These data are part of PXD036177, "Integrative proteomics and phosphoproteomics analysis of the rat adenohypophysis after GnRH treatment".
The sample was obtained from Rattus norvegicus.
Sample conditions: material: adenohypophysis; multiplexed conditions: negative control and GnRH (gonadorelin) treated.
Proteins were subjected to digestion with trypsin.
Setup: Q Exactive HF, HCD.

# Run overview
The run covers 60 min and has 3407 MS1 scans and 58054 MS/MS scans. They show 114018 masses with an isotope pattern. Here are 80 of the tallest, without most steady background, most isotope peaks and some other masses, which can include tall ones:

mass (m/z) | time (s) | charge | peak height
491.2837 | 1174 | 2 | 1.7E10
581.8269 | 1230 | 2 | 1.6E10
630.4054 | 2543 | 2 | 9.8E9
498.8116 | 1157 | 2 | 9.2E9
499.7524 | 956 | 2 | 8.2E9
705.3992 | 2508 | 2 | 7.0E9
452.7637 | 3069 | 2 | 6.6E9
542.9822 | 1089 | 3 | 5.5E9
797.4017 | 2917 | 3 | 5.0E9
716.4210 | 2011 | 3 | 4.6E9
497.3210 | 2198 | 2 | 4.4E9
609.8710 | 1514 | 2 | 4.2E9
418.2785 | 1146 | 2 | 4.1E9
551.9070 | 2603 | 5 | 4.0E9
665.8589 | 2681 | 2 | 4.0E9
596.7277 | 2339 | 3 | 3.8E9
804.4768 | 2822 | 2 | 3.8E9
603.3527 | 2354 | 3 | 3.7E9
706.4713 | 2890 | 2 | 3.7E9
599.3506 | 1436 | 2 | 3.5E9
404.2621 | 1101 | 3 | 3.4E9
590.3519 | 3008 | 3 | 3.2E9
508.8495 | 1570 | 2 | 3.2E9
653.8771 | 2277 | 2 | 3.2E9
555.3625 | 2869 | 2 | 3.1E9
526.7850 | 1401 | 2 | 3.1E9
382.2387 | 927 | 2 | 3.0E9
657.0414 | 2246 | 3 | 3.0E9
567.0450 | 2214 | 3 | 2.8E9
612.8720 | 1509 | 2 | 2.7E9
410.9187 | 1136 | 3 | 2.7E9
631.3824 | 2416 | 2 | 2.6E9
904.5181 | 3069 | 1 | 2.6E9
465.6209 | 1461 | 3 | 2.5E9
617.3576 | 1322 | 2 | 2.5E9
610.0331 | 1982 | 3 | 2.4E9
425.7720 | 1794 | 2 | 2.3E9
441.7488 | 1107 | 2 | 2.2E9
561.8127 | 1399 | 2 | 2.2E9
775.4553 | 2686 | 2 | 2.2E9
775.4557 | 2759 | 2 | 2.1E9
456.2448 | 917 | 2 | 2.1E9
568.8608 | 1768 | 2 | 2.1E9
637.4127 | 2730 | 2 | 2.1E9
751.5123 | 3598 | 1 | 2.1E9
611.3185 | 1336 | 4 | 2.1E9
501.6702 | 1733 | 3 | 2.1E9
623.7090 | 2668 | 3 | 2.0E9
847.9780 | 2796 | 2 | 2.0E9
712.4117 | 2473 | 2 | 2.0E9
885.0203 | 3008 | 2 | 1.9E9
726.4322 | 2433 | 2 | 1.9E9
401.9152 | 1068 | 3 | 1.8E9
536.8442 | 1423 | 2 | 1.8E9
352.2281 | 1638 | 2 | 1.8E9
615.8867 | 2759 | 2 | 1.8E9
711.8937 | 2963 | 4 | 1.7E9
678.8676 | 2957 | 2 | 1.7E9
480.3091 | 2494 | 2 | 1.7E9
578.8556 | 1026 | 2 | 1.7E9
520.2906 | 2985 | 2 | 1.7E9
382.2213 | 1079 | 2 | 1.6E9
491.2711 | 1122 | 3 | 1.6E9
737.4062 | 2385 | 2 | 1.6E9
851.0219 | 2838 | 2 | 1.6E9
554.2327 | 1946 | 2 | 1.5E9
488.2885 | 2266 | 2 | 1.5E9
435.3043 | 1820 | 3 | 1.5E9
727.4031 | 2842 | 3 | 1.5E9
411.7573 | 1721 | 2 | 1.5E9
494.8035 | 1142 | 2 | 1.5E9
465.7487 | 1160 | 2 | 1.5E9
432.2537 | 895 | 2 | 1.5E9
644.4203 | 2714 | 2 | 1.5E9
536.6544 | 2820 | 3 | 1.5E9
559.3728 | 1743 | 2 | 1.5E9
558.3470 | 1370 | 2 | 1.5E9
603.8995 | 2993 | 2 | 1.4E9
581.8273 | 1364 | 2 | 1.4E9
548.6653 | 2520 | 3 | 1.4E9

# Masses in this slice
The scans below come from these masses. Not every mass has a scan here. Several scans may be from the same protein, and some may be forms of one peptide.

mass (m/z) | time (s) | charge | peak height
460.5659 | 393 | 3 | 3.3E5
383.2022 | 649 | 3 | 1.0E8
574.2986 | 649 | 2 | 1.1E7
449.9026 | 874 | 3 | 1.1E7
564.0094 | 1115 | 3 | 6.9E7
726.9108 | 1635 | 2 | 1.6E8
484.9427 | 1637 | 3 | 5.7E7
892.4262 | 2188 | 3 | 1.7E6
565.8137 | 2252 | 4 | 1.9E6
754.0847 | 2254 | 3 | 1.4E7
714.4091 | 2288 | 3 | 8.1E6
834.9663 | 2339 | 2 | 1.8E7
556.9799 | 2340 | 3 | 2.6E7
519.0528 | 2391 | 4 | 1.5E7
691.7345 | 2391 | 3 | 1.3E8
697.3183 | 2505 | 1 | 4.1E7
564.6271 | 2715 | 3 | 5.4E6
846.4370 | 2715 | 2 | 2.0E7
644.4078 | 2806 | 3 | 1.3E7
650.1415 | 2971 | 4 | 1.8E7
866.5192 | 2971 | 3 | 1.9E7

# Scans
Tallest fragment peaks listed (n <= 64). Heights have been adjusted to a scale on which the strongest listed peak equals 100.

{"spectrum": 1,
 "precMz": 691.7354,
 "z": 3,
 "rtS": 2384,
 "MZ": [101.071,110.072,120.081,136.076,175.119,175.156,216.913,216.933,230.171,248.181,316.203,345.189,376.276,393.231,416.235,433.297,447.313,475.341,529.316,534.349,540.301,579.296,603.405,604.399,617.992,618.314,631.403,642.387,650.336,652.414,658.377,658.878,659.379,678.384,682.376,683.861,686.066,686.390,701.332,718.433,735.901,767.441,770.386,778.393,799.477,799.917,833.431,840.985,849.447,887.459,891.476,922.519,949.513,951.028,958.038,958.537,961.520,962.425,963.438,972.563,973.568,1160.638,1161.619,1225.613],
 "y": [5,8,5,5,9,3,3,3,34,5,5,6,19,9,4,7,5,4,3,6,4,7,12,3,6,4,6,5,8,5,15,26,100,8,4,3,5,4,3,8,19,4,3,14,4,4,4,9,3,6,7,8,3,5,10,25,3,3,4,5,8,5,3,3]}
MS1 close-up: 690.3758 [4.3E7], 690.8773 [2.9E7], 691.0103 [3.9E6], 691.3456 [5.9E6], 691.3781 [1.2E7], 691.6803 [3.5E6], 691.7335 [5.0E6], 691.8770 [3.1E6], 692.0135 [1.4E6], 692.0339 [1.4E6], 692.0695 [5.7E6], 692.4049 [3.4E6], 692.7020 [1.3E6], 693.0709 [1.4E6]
Likeliest peptide: (+229.16)-YFTELK(+229.16)DDQVK(+229.16)
Estimated probability: 99%
Source protein: Hexokinase-1 (Hk1, P05708)
Annotation: 101.071 (immonium Q), 120.081 (immonium F), 136.076 (immonium Y), 230.171 (cleaved tag), 376.276 (y1+), 393.231 (b1+), 475.341 (y2+), 540.301 (b2+), 603.405 (y3+), 652.414 (y7++), 678.384 (b7++), 686.066 (precursor-NH3+++), 718.433 (y4+), 735.901 (b8++), 767.441 (y9++), 770.386 (b4+), 799.917 (b9++), 840.985 (y10++), 849.447 (b10++)

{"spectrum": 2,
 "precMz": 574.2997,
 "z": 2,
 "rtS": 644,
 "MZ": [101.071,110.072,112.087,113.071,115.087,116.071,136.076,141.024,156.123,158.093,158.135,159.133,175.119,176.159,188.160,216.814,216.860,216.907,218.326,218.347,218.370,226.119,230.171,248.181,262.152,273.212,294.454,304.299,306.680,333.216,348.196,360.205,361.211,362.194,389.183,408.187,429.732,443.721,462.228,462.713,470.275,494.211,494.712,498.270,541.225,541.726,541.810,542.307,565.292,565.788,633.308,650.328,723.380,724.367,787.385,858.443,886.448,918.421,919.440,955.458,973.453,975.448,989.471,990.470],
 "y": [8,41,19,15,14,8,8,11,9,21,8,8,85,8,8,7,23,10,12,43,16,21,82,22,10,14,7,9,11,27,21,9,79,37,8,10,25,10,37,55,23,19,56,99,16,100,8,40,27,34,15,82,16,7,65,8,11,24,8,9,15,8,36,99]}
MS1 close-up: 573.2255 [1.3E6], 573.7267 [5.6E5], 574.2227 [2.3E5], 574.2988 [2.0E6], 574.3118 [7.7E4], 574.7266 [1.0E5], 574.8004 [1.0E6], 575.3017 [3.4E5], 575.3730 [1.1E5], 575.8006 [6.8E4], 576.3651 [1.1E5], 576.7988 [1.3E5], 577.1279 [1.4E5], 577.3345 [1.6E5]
Likeliest peptide: (+229.16)-MHPQYSR
Estimated probability: 85%
Source protein: Hexokinase-1 (Hk1, P05708)
Annotation: 101.071 (immonium Q), 110.072 (immonium H), 112.087 (immonium R-NH3), 136.076 (immonium Y), 158.093 (y1-NH3+), 175.119 (y1+), 226.119 (int. PQ), 230.171 (cleaved tag), 262.152 (y2+), 333.216 (a1+), 361.211 (b1+), 362.194 (b4++), 389.183 (int. PQY), 408.187 (y3-NH3+), 443.721 (b5++), 470.275 (a2+), 498.270 (b2+), 565.292 (precursor-H2O++), 565.788 (precursor-NH3++), 650.328 (y5+), 723.380 (b4+), 787.385 (y6+), 886.448 (b5+), 955.458 (b6-H2O+)

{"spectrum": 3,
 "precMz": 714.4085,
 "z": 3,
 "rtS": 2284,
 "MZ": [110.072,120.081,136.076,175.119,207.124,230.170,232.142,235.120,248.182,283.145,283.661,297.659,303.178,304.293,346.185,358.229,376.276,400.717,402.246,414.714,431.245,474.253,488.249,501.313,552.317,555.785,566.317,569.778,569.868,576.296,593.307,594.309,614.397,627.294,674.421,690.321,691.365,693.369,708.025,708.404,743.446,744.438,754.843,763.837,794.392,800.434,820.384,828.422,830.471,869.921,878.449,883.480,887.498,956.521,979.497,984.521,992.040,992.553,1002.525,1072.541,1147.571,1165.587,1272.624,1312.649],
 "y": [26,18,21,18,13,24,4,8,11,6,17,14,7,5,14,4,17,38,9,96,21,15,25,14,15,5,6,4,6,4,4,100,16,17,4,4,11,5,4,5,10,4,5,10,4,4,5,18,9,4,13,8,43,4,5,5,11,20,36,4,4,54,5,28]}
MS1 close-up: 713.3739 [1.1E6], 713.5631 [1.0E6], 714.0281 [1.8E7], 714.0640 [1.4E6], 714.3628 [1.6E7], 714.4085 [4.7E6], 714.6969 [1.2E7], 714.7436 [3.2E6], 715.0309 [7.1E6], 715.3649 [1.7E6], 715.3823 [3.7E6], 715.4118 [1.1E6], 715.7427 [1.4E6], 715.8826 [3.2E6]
Likeliest peptide: (+229.16)-FNTSDVSAIEK(+229.16)DK(+229.16)
Estimated probability: 60%
Source protein: Hexokinase-1 (Hk1, P05708), if the peptide is right
Annotation: 120.081 (immonium F), 230.170 (cleaved tag), 376.276 (y1+), 474.253 (b2-NH3+), 674.421 (y8++), 708.404 (precursor-H2O+++), 794.392 (b5+), 883.480 (b12++), 1147.571 (b9-NH3+)
Looks chimeric with: (+229.16)-NSYPHFYDGSEIVVAGR (3+), giving 175.119 (y1+), 232.142 (y2+), 303.178 (y3+), 402.246 (y4+), 431.245 (b2+), 501.313 (y5+), 594.309 (b3+), 614.397 (y6+), 691.365 (b4+), 743.446 (y7+), 828.422 (b5+), 830.471 (y8+), 887.498 (y9+), 1002.525 (y10+), 1165.587 (y11+), 1312.649 (y12+)

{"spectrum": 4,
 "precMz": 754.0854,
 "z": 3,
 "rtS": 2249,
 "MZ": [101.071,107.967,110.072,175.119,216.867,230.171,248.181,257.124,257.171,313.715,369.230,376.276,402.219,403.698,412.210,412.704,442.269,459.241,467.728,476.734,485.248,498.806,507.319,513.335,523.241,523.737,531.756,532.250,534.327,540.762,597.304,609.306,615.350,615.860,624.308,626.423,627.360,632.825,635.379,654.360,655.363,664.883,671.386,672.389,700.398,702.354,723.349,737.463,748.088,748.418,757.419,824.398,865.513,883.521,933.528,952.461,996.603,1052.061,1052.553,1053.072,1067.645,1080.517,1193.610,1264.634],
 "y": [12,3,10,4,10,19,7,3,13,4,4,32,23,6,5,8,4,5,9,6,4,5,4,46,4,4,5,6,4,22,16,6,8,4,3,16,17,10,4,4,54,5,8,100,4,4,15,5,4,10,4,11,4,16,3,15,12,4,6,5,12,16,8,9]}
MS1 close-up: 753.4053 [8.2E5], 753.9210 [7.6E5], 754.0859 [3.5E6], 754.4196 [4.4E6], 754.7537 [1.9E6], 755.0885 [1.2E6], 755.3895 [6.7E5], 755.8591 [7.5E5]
Likeliest peptide: (+229.16)-ESYNTQQLALEQLHK(+229.16)
Estimated probability: 99%
Source protein: Intersectin 2 (Itsn2, A0A8I6A8K6)
Annotation: 101.071 (immonium Q), 110.072 (immonium H), 230.171 (cleaved tag), 257.171 (y2++), 313.715 (y3++), 369.230 (y4-NH3++), 376.276 (y1+), 442.269 (y5++), 498.806 (y6++), 513.335 (y2+), 534.327 (y7++), 609.306 (b3+), 626.423 (y3+), 723.349 (b4+), 737.463 (y4-NH3+), 748.088 (precursor-H2O+++), 748.418 (precursor-NH3+++), 824.398 (b5+), 865.513 (y5-H2O+), 883.521 (y5+), 952.461 (b6+), 996.603 (y6+), 1067.645 (y7+), 1080.517 (b7+), 1193.610 (b8+), 1264.634 (b9+)

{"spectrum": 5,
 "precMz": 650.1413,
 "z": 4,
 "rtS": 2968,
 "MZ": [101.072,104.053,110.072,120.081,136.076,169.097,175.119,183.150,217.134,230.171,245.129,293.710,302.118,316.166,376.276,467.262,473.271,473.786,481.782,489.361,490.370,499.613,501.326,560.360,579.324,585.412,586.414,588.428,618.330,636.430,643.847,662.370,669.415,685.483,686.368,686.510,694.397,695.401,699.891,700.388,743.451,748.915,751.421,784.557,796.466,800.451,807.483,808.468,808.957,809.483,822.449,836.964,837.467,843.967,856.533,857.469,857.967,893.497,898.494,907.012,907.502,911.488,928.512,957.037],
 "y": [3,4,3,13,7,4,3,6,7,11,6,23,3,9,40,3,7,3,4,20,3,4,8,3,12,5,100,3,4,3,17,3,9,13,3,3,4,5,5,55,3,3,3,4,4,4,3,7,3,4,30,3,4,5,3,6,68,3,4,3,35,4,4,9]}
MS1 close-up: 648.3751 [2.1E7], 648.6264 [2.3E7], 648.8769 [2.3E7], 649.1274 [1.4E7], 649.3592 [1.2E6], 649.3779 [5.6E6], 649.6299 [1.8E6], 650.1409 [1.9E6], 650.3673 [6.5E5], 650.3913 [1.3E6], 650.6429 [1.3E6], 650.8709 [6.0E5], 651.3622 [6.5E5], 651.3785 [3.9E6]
Likeliest peptide: (+229.16)-TC(+57.02)PK(+229.16)PDELPFAVVVPLK(+229.16)
Estimated probability: 99%
Source protein: Beta-2-glycoprotein 1 (Apoh, A6HK92)
Annotation: 120.081 (immonium F), 217.134 (int. PF-CO), 230.171 (cleaved tag), 245.129 (int. PF), 293.710 (y3++), 316.166 (int. PFA), 376.276 (y1+), 489.361 (y2+), 579.324 (b6++), 586.414 (y3+), 643.847 (b7++), 685.483 (y4+), 700.388 (b8++), 748.915 (b9++), 784.557 (y5+), 822.449 (b10++), 857.967 (b11++), 898.494 (b12-H2O++), 907.502 (b12++), 957.037 (b13++)

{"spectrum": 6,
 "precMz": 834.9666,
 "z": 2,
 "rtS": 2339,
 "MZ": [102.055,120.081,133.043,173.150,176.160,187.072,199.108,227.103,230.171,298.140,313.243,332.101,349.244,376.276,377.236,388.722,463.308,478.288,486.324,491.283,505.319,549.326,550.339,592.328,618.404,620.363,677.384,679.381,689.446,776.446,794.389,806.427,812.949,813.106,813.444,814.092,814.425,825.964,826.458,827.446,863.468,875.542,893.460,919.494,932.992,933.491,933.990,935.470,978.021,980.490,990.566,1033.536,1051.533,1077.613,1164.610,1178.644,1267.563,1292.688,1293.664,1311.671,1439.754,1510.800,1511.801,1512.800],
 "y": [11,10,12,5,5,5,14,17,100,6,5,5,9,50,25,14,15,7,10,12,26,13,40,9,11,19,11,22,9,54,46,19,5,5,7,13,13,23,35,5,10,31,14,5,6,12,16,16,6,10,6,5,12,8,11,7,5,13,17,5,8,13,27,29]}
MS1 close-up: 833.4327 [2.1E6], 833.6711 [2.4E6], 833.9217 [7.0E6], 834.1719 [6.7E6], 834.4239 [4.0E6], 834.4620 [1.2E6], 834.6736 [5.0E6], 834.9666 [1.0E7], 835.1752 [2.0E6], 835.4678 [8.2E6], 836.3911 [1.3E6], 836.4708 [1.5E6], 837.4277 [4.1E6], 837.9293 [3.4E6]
Likeliest peptide: (+229.16)-FNTSDVSAIEK(+229.16)
Estimated probability: 99%
Source protein: Hexokinase-1 (Hk1, P05708)
Annotation: 102.055 (immonium E), 120.081 (immonium F), 230.171 (cleaved tag), 349.244 (a1+), 376.276 (y1+), 377.236 (b1+), 491.283 (b2+), 505.319 (y2+), 592.328 (b3+), 618.404 (y3+), 689.446 (y4+), 794.389 (b5+), 825.964 (precursor-H2O++), 826.458 (precursor-NH3++), 875.542 (y6+), 893.460 (b6+), 980.490 (b7+), 990.566 (y7+), 1051.533 (b8+), 1077.613 (y8+), 1164.610 (b9+), 1178.644 (y9+), 1292.688 (y10+), 1293.664 (b10+)

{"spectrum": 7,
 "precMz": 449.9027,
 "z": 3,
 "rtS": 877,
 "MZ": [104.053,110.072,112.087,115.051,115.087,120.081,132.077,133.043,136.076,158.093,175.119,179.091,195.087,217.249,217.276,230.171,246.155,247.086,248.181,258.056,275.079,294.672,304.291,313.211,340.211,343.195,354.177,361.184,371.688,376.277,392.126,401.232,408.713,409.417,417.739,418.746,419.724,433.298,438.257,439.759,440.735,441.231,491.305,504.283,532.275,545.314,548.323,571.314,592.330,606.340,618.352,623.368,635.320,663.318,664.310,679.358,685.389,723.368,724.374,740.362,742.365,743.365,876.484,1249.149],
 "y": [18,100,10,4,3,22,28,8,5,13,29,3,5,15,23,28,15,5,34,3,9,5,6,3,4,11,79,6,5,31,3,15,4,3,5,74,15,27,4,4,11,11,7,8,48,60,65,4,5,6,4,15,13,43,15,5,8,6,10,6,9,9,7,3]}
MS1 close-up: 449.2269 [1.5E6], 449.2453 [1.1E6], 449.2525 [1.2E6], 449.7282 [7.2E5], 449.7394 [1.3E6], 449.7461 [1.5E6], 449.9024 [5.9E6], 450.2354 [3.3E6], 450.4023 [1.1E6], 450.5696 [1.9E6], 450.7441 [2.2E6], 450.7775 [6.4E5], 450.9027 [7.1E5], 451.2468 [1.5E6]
Likeliest peptide: (+229.16)-NGMMHGDK(+229.16)
Estimated probability: 99%
Source protein: Beta-2-glycoprotein 1 (Apoh, A6HK92)
Annotation: 104.053 (immonium M), 110.072 (immonium H), 230.171 (cleaved tag), 246.155 (y2++), 343.195 (y4++), 376.277 (y1+), 401.232 (b2+), 408.713 (y5++), 491.305 (y2+), 504.283 (a3+), 532.275 (b3+), 548.323 (y3+), 635.320 (a4+), 663.318 (b4+), 685.389 (y4+)

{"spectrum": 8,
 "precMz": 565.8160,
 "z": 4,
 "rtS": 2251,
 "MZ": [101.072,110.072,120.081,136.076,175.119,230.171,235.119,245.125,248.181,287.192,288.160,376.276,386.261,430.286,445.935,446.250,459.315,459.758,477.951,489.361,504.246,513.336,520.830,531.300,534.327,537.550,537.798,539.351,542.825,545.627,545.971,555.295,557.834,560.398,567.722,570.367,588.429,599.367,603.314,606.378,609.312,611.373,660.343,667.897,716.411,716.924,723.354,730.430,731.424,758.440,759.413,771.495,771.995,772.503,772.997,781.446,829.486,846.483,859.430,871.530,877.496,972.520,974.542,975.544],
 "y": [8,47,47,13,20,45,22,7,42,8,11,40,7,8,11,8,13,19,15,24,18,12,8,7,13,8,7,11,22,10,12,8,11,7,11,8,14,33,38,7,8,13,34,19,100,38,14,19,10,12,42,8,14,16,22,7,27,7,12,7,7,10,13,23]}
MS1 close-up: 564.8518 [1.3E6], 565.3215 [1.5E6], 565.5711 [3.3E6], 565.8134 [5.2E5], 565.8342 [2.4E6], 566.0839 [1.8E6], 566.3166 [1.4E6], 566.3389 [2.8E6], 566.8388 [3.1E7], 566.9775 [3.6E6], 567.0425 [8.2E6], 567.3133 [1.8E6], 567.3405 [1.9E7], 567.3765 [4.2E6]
The same neutral mass as scan 4, at another charge and at about the same time. The peaks in common include that scan's b3+, b4+, y1+, y2+ and y7++.
Likeliest peptide: (+229.16)-ESYNTQQLALEQLHK(+229.16)
Estimated probability: 90%
Source protein: Intersectin 2 (Itsn2, A0A8I6A8K6)
Annotation: 101.072 (immonium Q), 110.072 (immonium H), 136.076 (immonium Y), 230.171 (cleaved tag), 376.276 (y1+), 446.250 (b2+), 513.336 (y2+), 534.327 (y7++), 609.312 (b3+), 723.354 (b4+)

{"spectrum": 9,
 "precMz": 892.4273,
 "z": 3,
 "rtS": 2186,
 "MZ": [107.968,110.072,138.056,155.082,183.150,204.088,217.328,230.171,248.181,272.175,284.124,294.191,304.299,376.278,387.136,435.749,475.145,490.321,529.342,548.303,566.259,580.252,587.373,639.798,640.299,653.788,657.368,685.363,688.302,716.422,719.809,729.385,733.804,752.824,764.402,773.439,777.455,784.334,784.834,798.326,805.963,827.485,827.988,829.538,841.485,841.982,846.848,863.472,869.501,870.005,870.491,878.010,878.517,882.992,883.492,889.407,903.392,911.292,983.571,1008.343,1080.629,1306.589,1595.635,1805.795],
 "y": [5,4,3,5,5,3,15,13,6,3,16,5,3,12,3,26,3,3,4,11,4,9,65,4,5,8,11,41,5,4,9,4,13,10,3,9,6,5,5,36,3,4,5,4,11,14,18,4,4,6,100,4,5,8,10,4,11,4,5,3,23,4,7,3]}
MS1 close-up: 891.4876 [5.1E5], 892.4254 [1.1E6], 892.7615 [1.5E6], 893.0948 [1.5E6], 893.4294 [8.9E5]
Likeliest peptide: (+229.16)-GFNHPC(+57.02)GC(+57.02)FC(+57.02)EPLPGEPNK(+229.16)
Estimated probability: 99%
Source protein: StAR-related lipid transfer domain containing 5 (Stard5, A0ABK0LUE0)
Annotation: 110.072 (immonium H), 155.082 (int. PG), 230.171 (cleaved tag), 284.124 (int. PGE), 294.191 (y3++), 376.278 (y1+), 387.136 (int. C(+57.02)EP), 435.749 (y6++), 475.145 (int. PC(+57.02)GC(+57.02)), 490.321 (y2+), 548.303 (b3+), 580.252 (b8++), 587.373 (y3+), 653.788 (b9++), 657.368 (a4+), 685.363 (b4+), 716.422 (y4+), 733.804 (b10++), 764.402 (b5-H2O+), 773.439 (y5+), 798.326 (b11++), 846.848 (b12++), 870.491 (y6+), 903.392 (b13++), 983.571 (y7+), 1080.629 (y8+), 1306.589 (b9+), 1595.635 (b11+), 1805.795 (b13+)

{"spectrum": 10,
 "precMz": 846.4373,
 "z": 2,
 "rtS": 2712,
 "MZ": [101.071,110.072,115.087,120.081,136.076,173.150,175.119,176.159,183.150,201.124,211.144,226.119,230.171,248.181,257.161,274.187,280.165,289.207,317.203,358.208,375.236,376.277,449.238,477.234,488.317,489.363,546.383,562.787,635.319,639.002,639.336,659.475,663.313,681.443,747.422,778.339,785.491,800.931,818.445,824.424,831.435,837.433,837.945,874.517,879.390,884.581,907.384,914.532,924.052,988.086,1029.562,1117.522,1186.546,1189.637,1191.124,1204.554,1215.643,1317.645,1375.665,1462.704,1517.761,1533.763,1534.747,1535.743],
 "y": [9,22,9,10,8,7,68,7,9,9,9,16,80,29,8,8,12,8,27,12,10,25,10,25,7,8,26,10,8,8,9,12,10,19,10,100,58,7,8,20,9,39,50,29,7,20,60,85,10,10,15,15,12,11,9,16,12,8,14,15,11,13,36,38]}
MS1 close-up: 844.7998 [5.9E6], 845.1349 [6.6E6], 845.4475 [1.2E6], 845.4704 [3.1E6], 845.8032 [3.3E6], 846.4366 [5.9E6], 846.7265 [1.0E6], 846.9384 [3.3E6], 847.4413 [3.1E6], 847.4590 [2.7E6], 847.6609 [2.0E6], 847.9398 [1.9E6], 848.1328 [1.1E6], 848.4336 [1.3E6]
Likeliest peptide: (+229.16)-SC(+57.02)WDEPLSITVR
Estimated probability: 99%
Source protein: Acyl-coenzyme A thioesterase 1 (Acot1, O88267) (or a close relative)
Annotation: 175.119 (y1+), 183.150 (int. PL-CO), 201.124 (int. LS), 211.144 (int. PL), 230.171 (cleaved tag), 257.161 (y2-NH3+), 274.187 (y2+), 289.207 (a1+), 317.203 (b1+), 358.208 (y3-NH3+), 375.236 (y3+), 449.238 (a2+), 477.234 (b2+), 488.317 (y4+), 635.319 (a3+), 663.313 (b3+), 778.339 (b4+), 785.491 (y7+), 837.433 (precursor-H2O++), 879.390 (a5+), 907.384 (b5+), 914.532 (y8+), 1029.562 (y9+), 1117.522 (b7+), 1186.546 (b8-H2O+), 1204.554 (b8+), 1215.643 (y10+), 1317.645 (b9+), 1375.665 (y11+), 1517.761 (b11+)

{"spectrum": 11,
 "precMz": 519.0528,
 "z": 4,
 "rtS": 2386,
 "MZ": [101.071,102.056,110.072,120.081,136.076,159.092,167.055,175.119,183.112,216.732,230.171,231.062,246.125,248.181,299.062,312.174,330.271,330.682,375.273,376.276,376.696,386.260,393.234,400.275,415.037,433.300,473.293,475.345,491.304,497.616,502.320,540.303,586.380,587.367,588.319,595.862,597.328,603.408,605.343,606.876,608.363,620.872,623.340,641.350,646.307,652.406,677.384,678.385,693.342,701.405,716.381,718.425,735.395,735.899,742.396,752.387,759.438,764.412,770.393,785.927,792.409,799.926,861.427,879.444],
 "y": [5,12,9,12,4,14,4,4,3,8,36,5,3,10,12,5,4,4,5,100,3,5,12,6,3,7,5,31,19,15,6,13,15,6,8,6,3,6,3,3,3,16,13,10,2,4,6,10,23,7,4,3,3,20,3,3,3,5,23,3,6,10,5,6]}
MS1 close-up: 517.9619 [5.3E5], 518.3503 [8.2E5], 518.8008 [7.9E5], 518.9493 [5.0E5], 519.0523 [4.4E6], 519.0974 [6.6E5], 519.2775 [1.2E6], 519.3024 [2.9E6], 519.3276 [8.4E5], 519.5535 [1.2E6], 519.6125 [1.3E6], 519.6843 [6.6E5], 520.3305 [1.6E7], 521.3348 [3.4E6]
Same neutral mass as scan 1, at another charge and at about the same time. Recurring here: scan 1's b7++, b8++, b9++, y1+, y2+, y3+, y4+ and y7++.
Likeliest peptide: (+229.16)-YFTELK(+229.16)DDQVK(+229.16)
Estimated probability: 99%
Source protein: Hexokinase-1 (Hk1, P05708)
Annotation: 101.071 (immonium Q), 102.056 (immonium E), 120.081 (immonium F), 136.076 (immonium Y), 230.171 (cleaved tag), 231.062 (int. DD), 376.276 (y1+), 393.234 (b1+), 473.293 (int. K(+229.16)D), 475.345 (y2+), 540.303 (b2+), 586.380 (y3-NH3+), 588.319 (int. K(+229.16)DD), 595.862 (y6++), 603.408 (y3+), 620.872 (b6++), 623.340 (b3-H2O+), 641.350 (b3+), 652.406 (y7++), 678.385 (b7++), 701.405 (y4-NH3+), 716.381 (int. K(+229.16)DDQ), 718.425 (y4+), 735.899 (b8++), 742.396 (a4+), 752.387 (b4-H2O+), 770.393 (b4+), 799.926 (b9++)

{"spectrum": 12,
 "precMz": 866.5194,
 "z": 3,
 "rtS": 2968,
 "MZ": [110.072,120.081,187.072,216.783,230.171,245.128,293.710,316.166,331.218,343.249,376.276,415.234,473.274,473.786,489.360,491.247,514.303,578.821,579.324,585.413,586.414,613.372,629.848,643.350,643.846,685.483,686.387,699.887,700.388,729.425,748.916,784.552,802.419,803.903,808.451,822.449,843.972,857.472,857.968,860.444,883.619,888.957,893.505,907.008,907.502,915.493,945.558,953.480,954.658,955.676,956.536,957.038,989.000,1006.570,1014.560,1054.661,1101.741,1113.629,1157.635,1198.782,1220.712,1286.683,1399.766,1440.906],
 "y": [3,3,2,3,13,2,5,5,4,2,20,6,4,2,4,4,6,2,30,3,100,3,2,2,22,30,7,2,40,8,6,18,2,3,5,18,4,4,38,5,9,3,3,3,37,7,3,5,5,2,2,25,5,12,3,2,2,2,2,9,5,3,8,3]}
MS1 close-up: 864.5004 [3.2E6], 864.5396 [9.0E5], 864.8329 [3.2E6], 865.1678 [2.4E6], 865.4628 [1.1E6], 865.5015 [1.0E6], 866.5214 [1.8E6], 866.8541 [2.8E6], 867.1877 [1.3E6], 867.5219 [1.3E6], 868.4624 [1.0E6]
The same neutral mass as scan 5, at another charge and at about the same time. Recurring here: that scan's b12++, b13++, y1+, y2+, y3+, y3++, y4+ and y5+.
Likeliest peptide: (+229.16)-TC(+57.02)PK(+229.16)PDELPFAVVVPLK(+229.16)
Estimated probability: 99%
Source protein: Beta-2-glycoprotein 1 (Apoh, A6HK92)
Annotation: 120.081 (immonium F), 230.171 (cleaved tag), 245.128 (int. PF), 293.710 (y3++), 316.166 (int. PFA), 331.218 (b1+), 376.276 (y1+), 415.234 (int. PFAV), 489.360 (y2+), 491.247 (b2+), 514.303 (int. PFAVV), 579.324 (b6++), 586.414 (y3+), 613.372 (int. PFAVVV), 643.846 (b7++), 685.483 (y4+), 700.388 (b8++), 748.916 (b9++), 784.552 (y5+), 822.449 (b10++), 857.968 (b11++), 883.619 (y6+), 907.502 (b12++), 945.558 (b4+), 954.658 (y7+), 957.038 (b13++), 1006.570 (b14++), 1157.635 (b6+), 1198.782 (y9+), 1286.683 (b7+), 1399.766 (b8+), 1440.906 (y11+)

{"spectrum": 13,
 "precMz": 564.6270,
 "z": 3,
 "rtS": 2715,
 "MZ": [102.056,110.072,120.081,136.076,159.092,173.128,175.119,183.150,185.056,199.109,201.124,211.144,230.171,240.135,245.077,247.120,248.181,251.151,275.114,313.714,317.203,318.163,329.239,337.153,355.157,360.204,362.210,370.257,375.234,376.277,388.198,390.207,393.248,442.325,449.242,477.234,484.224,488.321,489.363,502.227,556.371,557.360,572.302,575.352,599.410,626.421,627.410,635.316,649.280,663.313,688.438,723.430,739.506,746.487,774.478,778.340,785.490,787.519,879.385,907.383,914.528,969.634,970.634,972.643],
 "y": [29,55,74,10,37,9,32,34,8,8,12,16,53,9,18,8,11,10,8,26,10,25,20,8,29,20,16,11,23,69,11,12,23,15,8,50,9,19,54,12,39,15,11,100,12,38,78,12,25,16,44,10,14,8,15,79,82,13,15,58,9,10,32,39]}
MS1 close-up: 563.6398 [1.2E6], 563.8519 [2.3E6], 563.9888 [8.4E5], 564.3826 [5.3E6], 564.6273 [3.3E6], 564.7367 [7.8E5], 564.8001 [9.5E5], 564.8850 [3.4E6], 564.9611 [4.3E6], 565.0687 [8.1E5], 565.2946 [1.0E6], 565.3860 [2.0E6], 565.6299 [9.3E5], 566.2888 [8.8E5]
Same neutral mass as scan 10, in a different charge state and at about the same time. Recurring here: that scan's b3+, b4+, b5+, y1+, y3+, y4+, y7+ and y8+.
Likeliest peptide: (+229.16)-SC(+57.02)WDEPLSITVR
Estimated probability: 99%
Source protein: Acyl-coenzyme A thioesterase 1 (Acot1, O88267) (or a close relative)
Annotation: 102.056 (immonium E), 159.092 (immonium W), 175.119 (y1+), 230.171 (cleaved tag), 317.203 (b1+), 375.234 (y3+), 393.248 (y7++), 449.242 (a2+), 477.234 (b2+), 488.321 (y4+), 575.352 (y5+), 635.316 (a3+), 663.313 (b3+), 688.438 (y6+), 778.340 (b4+), 785.490 (y7+), 879.385 (a5+), 907.383 (b5+), 914.528 (y8+)

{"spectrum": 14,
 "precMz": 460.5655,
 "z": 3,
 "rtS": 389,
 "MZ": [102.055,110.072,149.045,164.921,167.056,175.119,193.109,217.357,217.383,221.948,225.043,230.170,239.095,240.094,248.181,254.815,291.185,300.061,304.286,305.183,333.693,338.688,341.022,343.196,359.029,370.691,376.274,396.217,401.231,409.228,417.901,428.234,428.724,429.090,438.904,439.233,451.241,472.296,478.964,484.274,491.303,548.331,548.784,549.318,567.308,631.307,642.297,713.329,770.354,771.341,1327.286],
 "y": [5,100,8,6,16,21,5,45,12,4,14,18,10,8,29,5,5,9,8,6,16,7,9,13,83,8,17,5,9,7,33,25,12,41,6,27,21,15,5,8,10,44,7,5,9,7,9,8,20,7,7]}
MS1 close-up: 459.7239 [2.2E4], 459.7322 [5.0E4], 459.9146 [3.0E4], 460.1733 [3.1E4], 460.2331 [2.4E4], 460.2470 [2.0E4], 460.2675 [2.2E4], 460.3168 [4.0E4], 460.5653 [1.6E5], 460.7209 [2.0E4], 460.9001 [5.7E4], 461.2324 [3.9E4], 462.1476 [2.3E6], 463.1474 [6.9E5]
Relative to scan 7, this peptide measures about 31.99 Da heavier. Shared peaks include scan 7's b2+, y1+, y2+, y3+ and y4++.
Likeliest peptide: (+229.16)-NGM(+15.99)M(+15.99)HGDK(+229.16)
Estimated probability: 98%
Source protein: Beta-2-glycoprotein 1 (Apoh, A6HK92)
Annotation: 110.072 (immonium H), 230.170 (cleaved tag), 343.196 (y4++), 376.274 (y1+), 401.231 (b2+), 439.233 (precursor-CH4SO+++), 484.274 (b3-CH4SO+), 491.303 (y2+), 548.331 (y3+), 631.307 (b4-CH4SO+)

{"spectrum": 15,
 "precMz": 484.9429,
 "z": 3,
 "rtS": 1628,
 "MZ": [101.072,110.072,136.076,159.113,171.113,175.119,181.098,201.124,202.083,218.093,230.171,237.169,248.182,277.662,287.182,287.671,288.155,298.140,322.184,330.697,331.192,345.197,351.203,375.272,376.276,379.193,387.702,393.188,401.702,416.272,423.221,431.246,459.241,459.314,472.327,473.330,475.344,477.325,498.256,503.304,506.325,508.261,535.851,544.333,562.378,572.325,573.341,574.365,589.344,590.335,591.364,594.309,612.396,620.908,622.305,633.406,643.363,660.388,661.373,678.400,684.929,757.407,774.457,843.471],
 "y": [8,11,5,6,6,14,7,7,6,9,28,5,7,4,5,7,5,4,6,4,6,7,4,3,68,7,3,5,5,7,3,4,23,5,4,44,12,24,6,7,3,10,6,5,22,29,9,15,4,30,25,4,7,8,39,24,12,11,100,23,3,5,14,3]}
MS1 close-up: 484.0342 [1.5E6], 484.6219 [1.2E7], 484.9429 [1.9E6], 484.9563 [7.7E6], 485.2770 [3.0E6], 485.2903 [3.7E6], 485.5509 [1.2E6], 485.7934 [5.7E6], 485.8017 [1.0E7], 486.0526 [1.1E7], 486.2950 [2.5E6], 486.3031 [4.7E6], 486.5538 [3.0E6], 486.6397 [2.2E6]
Likeliest peptide: (+229.16)-DYNPTASVK(+229.16)
Estimated probability: 99%
Source protein: Hexokinase-1 (Hk1, P05708)
Annotation: 136.076 (immonium Y), 230.171 (cleaved tag), 345.197 (b1+), 376.276 (y1+), 475.344 (y2+), 508.261 (b2+), 562.378 (y3+), 594.309 (a3+), 622.305 (b3+)

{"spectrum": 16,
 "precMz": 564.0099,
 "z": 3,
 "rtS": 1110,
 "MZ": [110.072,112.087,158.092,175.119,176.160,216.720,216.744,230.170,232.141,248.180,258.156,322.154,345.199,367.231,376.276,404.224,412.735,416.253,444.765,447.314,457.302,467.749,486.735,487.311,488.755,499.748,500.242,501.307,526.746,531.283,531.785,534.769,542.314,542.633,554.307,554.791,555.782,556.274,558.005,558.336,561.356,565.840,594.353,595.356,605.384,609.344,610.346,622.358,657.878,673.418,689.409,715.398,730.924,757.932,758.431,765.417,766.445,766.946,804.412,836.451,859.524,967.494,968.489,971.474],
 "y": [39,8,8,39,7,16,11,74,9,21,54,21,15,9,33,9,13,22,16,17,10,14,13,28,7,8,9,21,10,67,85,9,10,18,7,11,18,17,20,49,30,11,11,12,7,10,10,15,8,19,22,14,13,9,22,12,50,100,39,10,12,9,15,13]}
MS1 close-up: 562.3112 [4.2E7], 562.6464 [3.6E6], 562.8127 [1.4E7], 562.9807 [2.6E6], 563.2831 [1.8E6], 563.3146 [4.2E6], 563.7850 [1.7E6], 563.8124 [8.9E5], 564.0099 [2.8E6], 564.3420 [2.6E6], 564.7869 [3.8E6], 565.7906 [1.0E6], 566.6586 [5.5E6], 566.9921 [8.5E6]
Likeliest peptide: (+229.16)-DK(+229.16)EGIQNAK(+229.16)
Estimated probability: 99%
Source protein: Hexokinase-1 (Hk1, P05708)
Annotation: 230.170 (cleaved tag), 345.199 (b1+), 376.276 (y1+), 416.253 (b3++), 444.765 (b4++), 447.314 (y2+), 501.307 (b5++), 558.005 (precursor-H2O+++), 558.336 (precursor-NH3+++), 561.356 (y3+), 622.358 (b7++), 657.878 (b8++), 673.418 (y8++), 689.409 (y4+), 859.524 (y6+)

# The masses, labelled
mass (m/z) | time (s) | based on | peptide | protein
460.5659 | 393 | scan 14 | (+229.16)-NGM(+15.99)M(+15.99)HGDK(+229.16) | Apoh
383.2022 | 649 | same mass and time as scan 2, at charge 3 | (+229.16)-MHPQYSR | Hk1
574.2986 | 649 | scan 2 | (+229.16)-MHPQYSR | Hk1
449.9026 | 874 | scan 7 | (+229.16)-NGMMHGDK(+229.16) | Apoh
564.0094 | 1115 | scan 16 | (+229.16)-DK(+229.16)EGIQNAK(+229.16) | Hk1
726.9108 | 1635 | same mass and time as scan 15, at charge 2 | (+229.16)-DYNPTASVK(+229.16) | Hk1
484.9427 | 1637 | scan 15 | (+229.16)-DYNPTASVK(+229.16) | Hk1
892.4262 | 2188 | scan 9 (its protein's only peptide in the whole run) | (+229.16)-GFNHPC(+57.02)GC(+57.02)FC(+57.02)EPLPGEPNK(+229.16) | Stard5 (rests on one peptide)
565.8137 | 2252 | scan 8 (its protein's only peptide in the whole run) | (+229.16)-ESYNTQQLALEQLHK(+229.16) | Itsn2 (rests on one peptide)
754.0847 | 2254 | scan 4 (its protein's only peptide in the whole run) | (+229.16)-ESYNTQQLALEQLHK(+229.16) | Itsn2 (rests on one peptide)
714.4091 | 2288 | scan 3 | (+229.16)-FNTSDVSAIEK(+229.16)DK(+229.16) (uncertain) | Hk1, if the peptide is right
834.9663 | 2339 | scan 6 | (+229.16)-FNTSDVSAIEK(+229.16) | Hk1
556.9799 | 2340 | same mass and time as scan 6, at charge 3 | (+229.16)-FNTSDVSAIEK(+229.16) | Hk1
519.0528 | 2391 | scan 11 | (+229.16)-YFTELK(+229.16)DDQVK(+229.16) | Hk1
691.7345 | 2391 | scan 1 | (+229.16)-YFTELK(+229.16)DDQVK(+229.16) | Hk1
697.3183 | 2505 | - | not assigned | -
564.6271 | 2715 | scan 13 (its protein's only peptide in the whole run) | (+229.16)-SC(+57.02)WDEPLSITVR | Acot1 (or a close relative) (rests on one peptide)
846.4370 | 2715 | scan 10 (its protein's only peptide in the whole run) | (+229.16)-SC(+57.02)WDEPLSITVR | Acot1 (or a close relative) (rests on one peptide)
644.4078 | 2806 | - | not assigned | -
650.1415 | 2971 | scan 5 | (+229.16)-TC(+57.02)PK(+229.16)PDELPFAVVVPLK(+229.16) | Apoh
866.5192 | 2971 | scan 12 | (+229.16)-TC(+57.02)PK(+229.16)PDELPFAVVVPLK(+229.16) | Apoh

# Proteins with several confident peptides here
- Scans 1, 2, 6, 11, 15 and 16: 5 peptides of Hexokinase-1 (Hk1, P05708). These scans cover residues 10-20, 54-62, 334-353 and 419-425 of its 918 residues. Scan 3 may belong here too.
- Scans 5, 7, 12 and 14: 2 peptides of Beta-2-glycoprotein 1 (Apoh, A6HK92). These scans cover residues 22-38 and 288-295 of its 345 residues.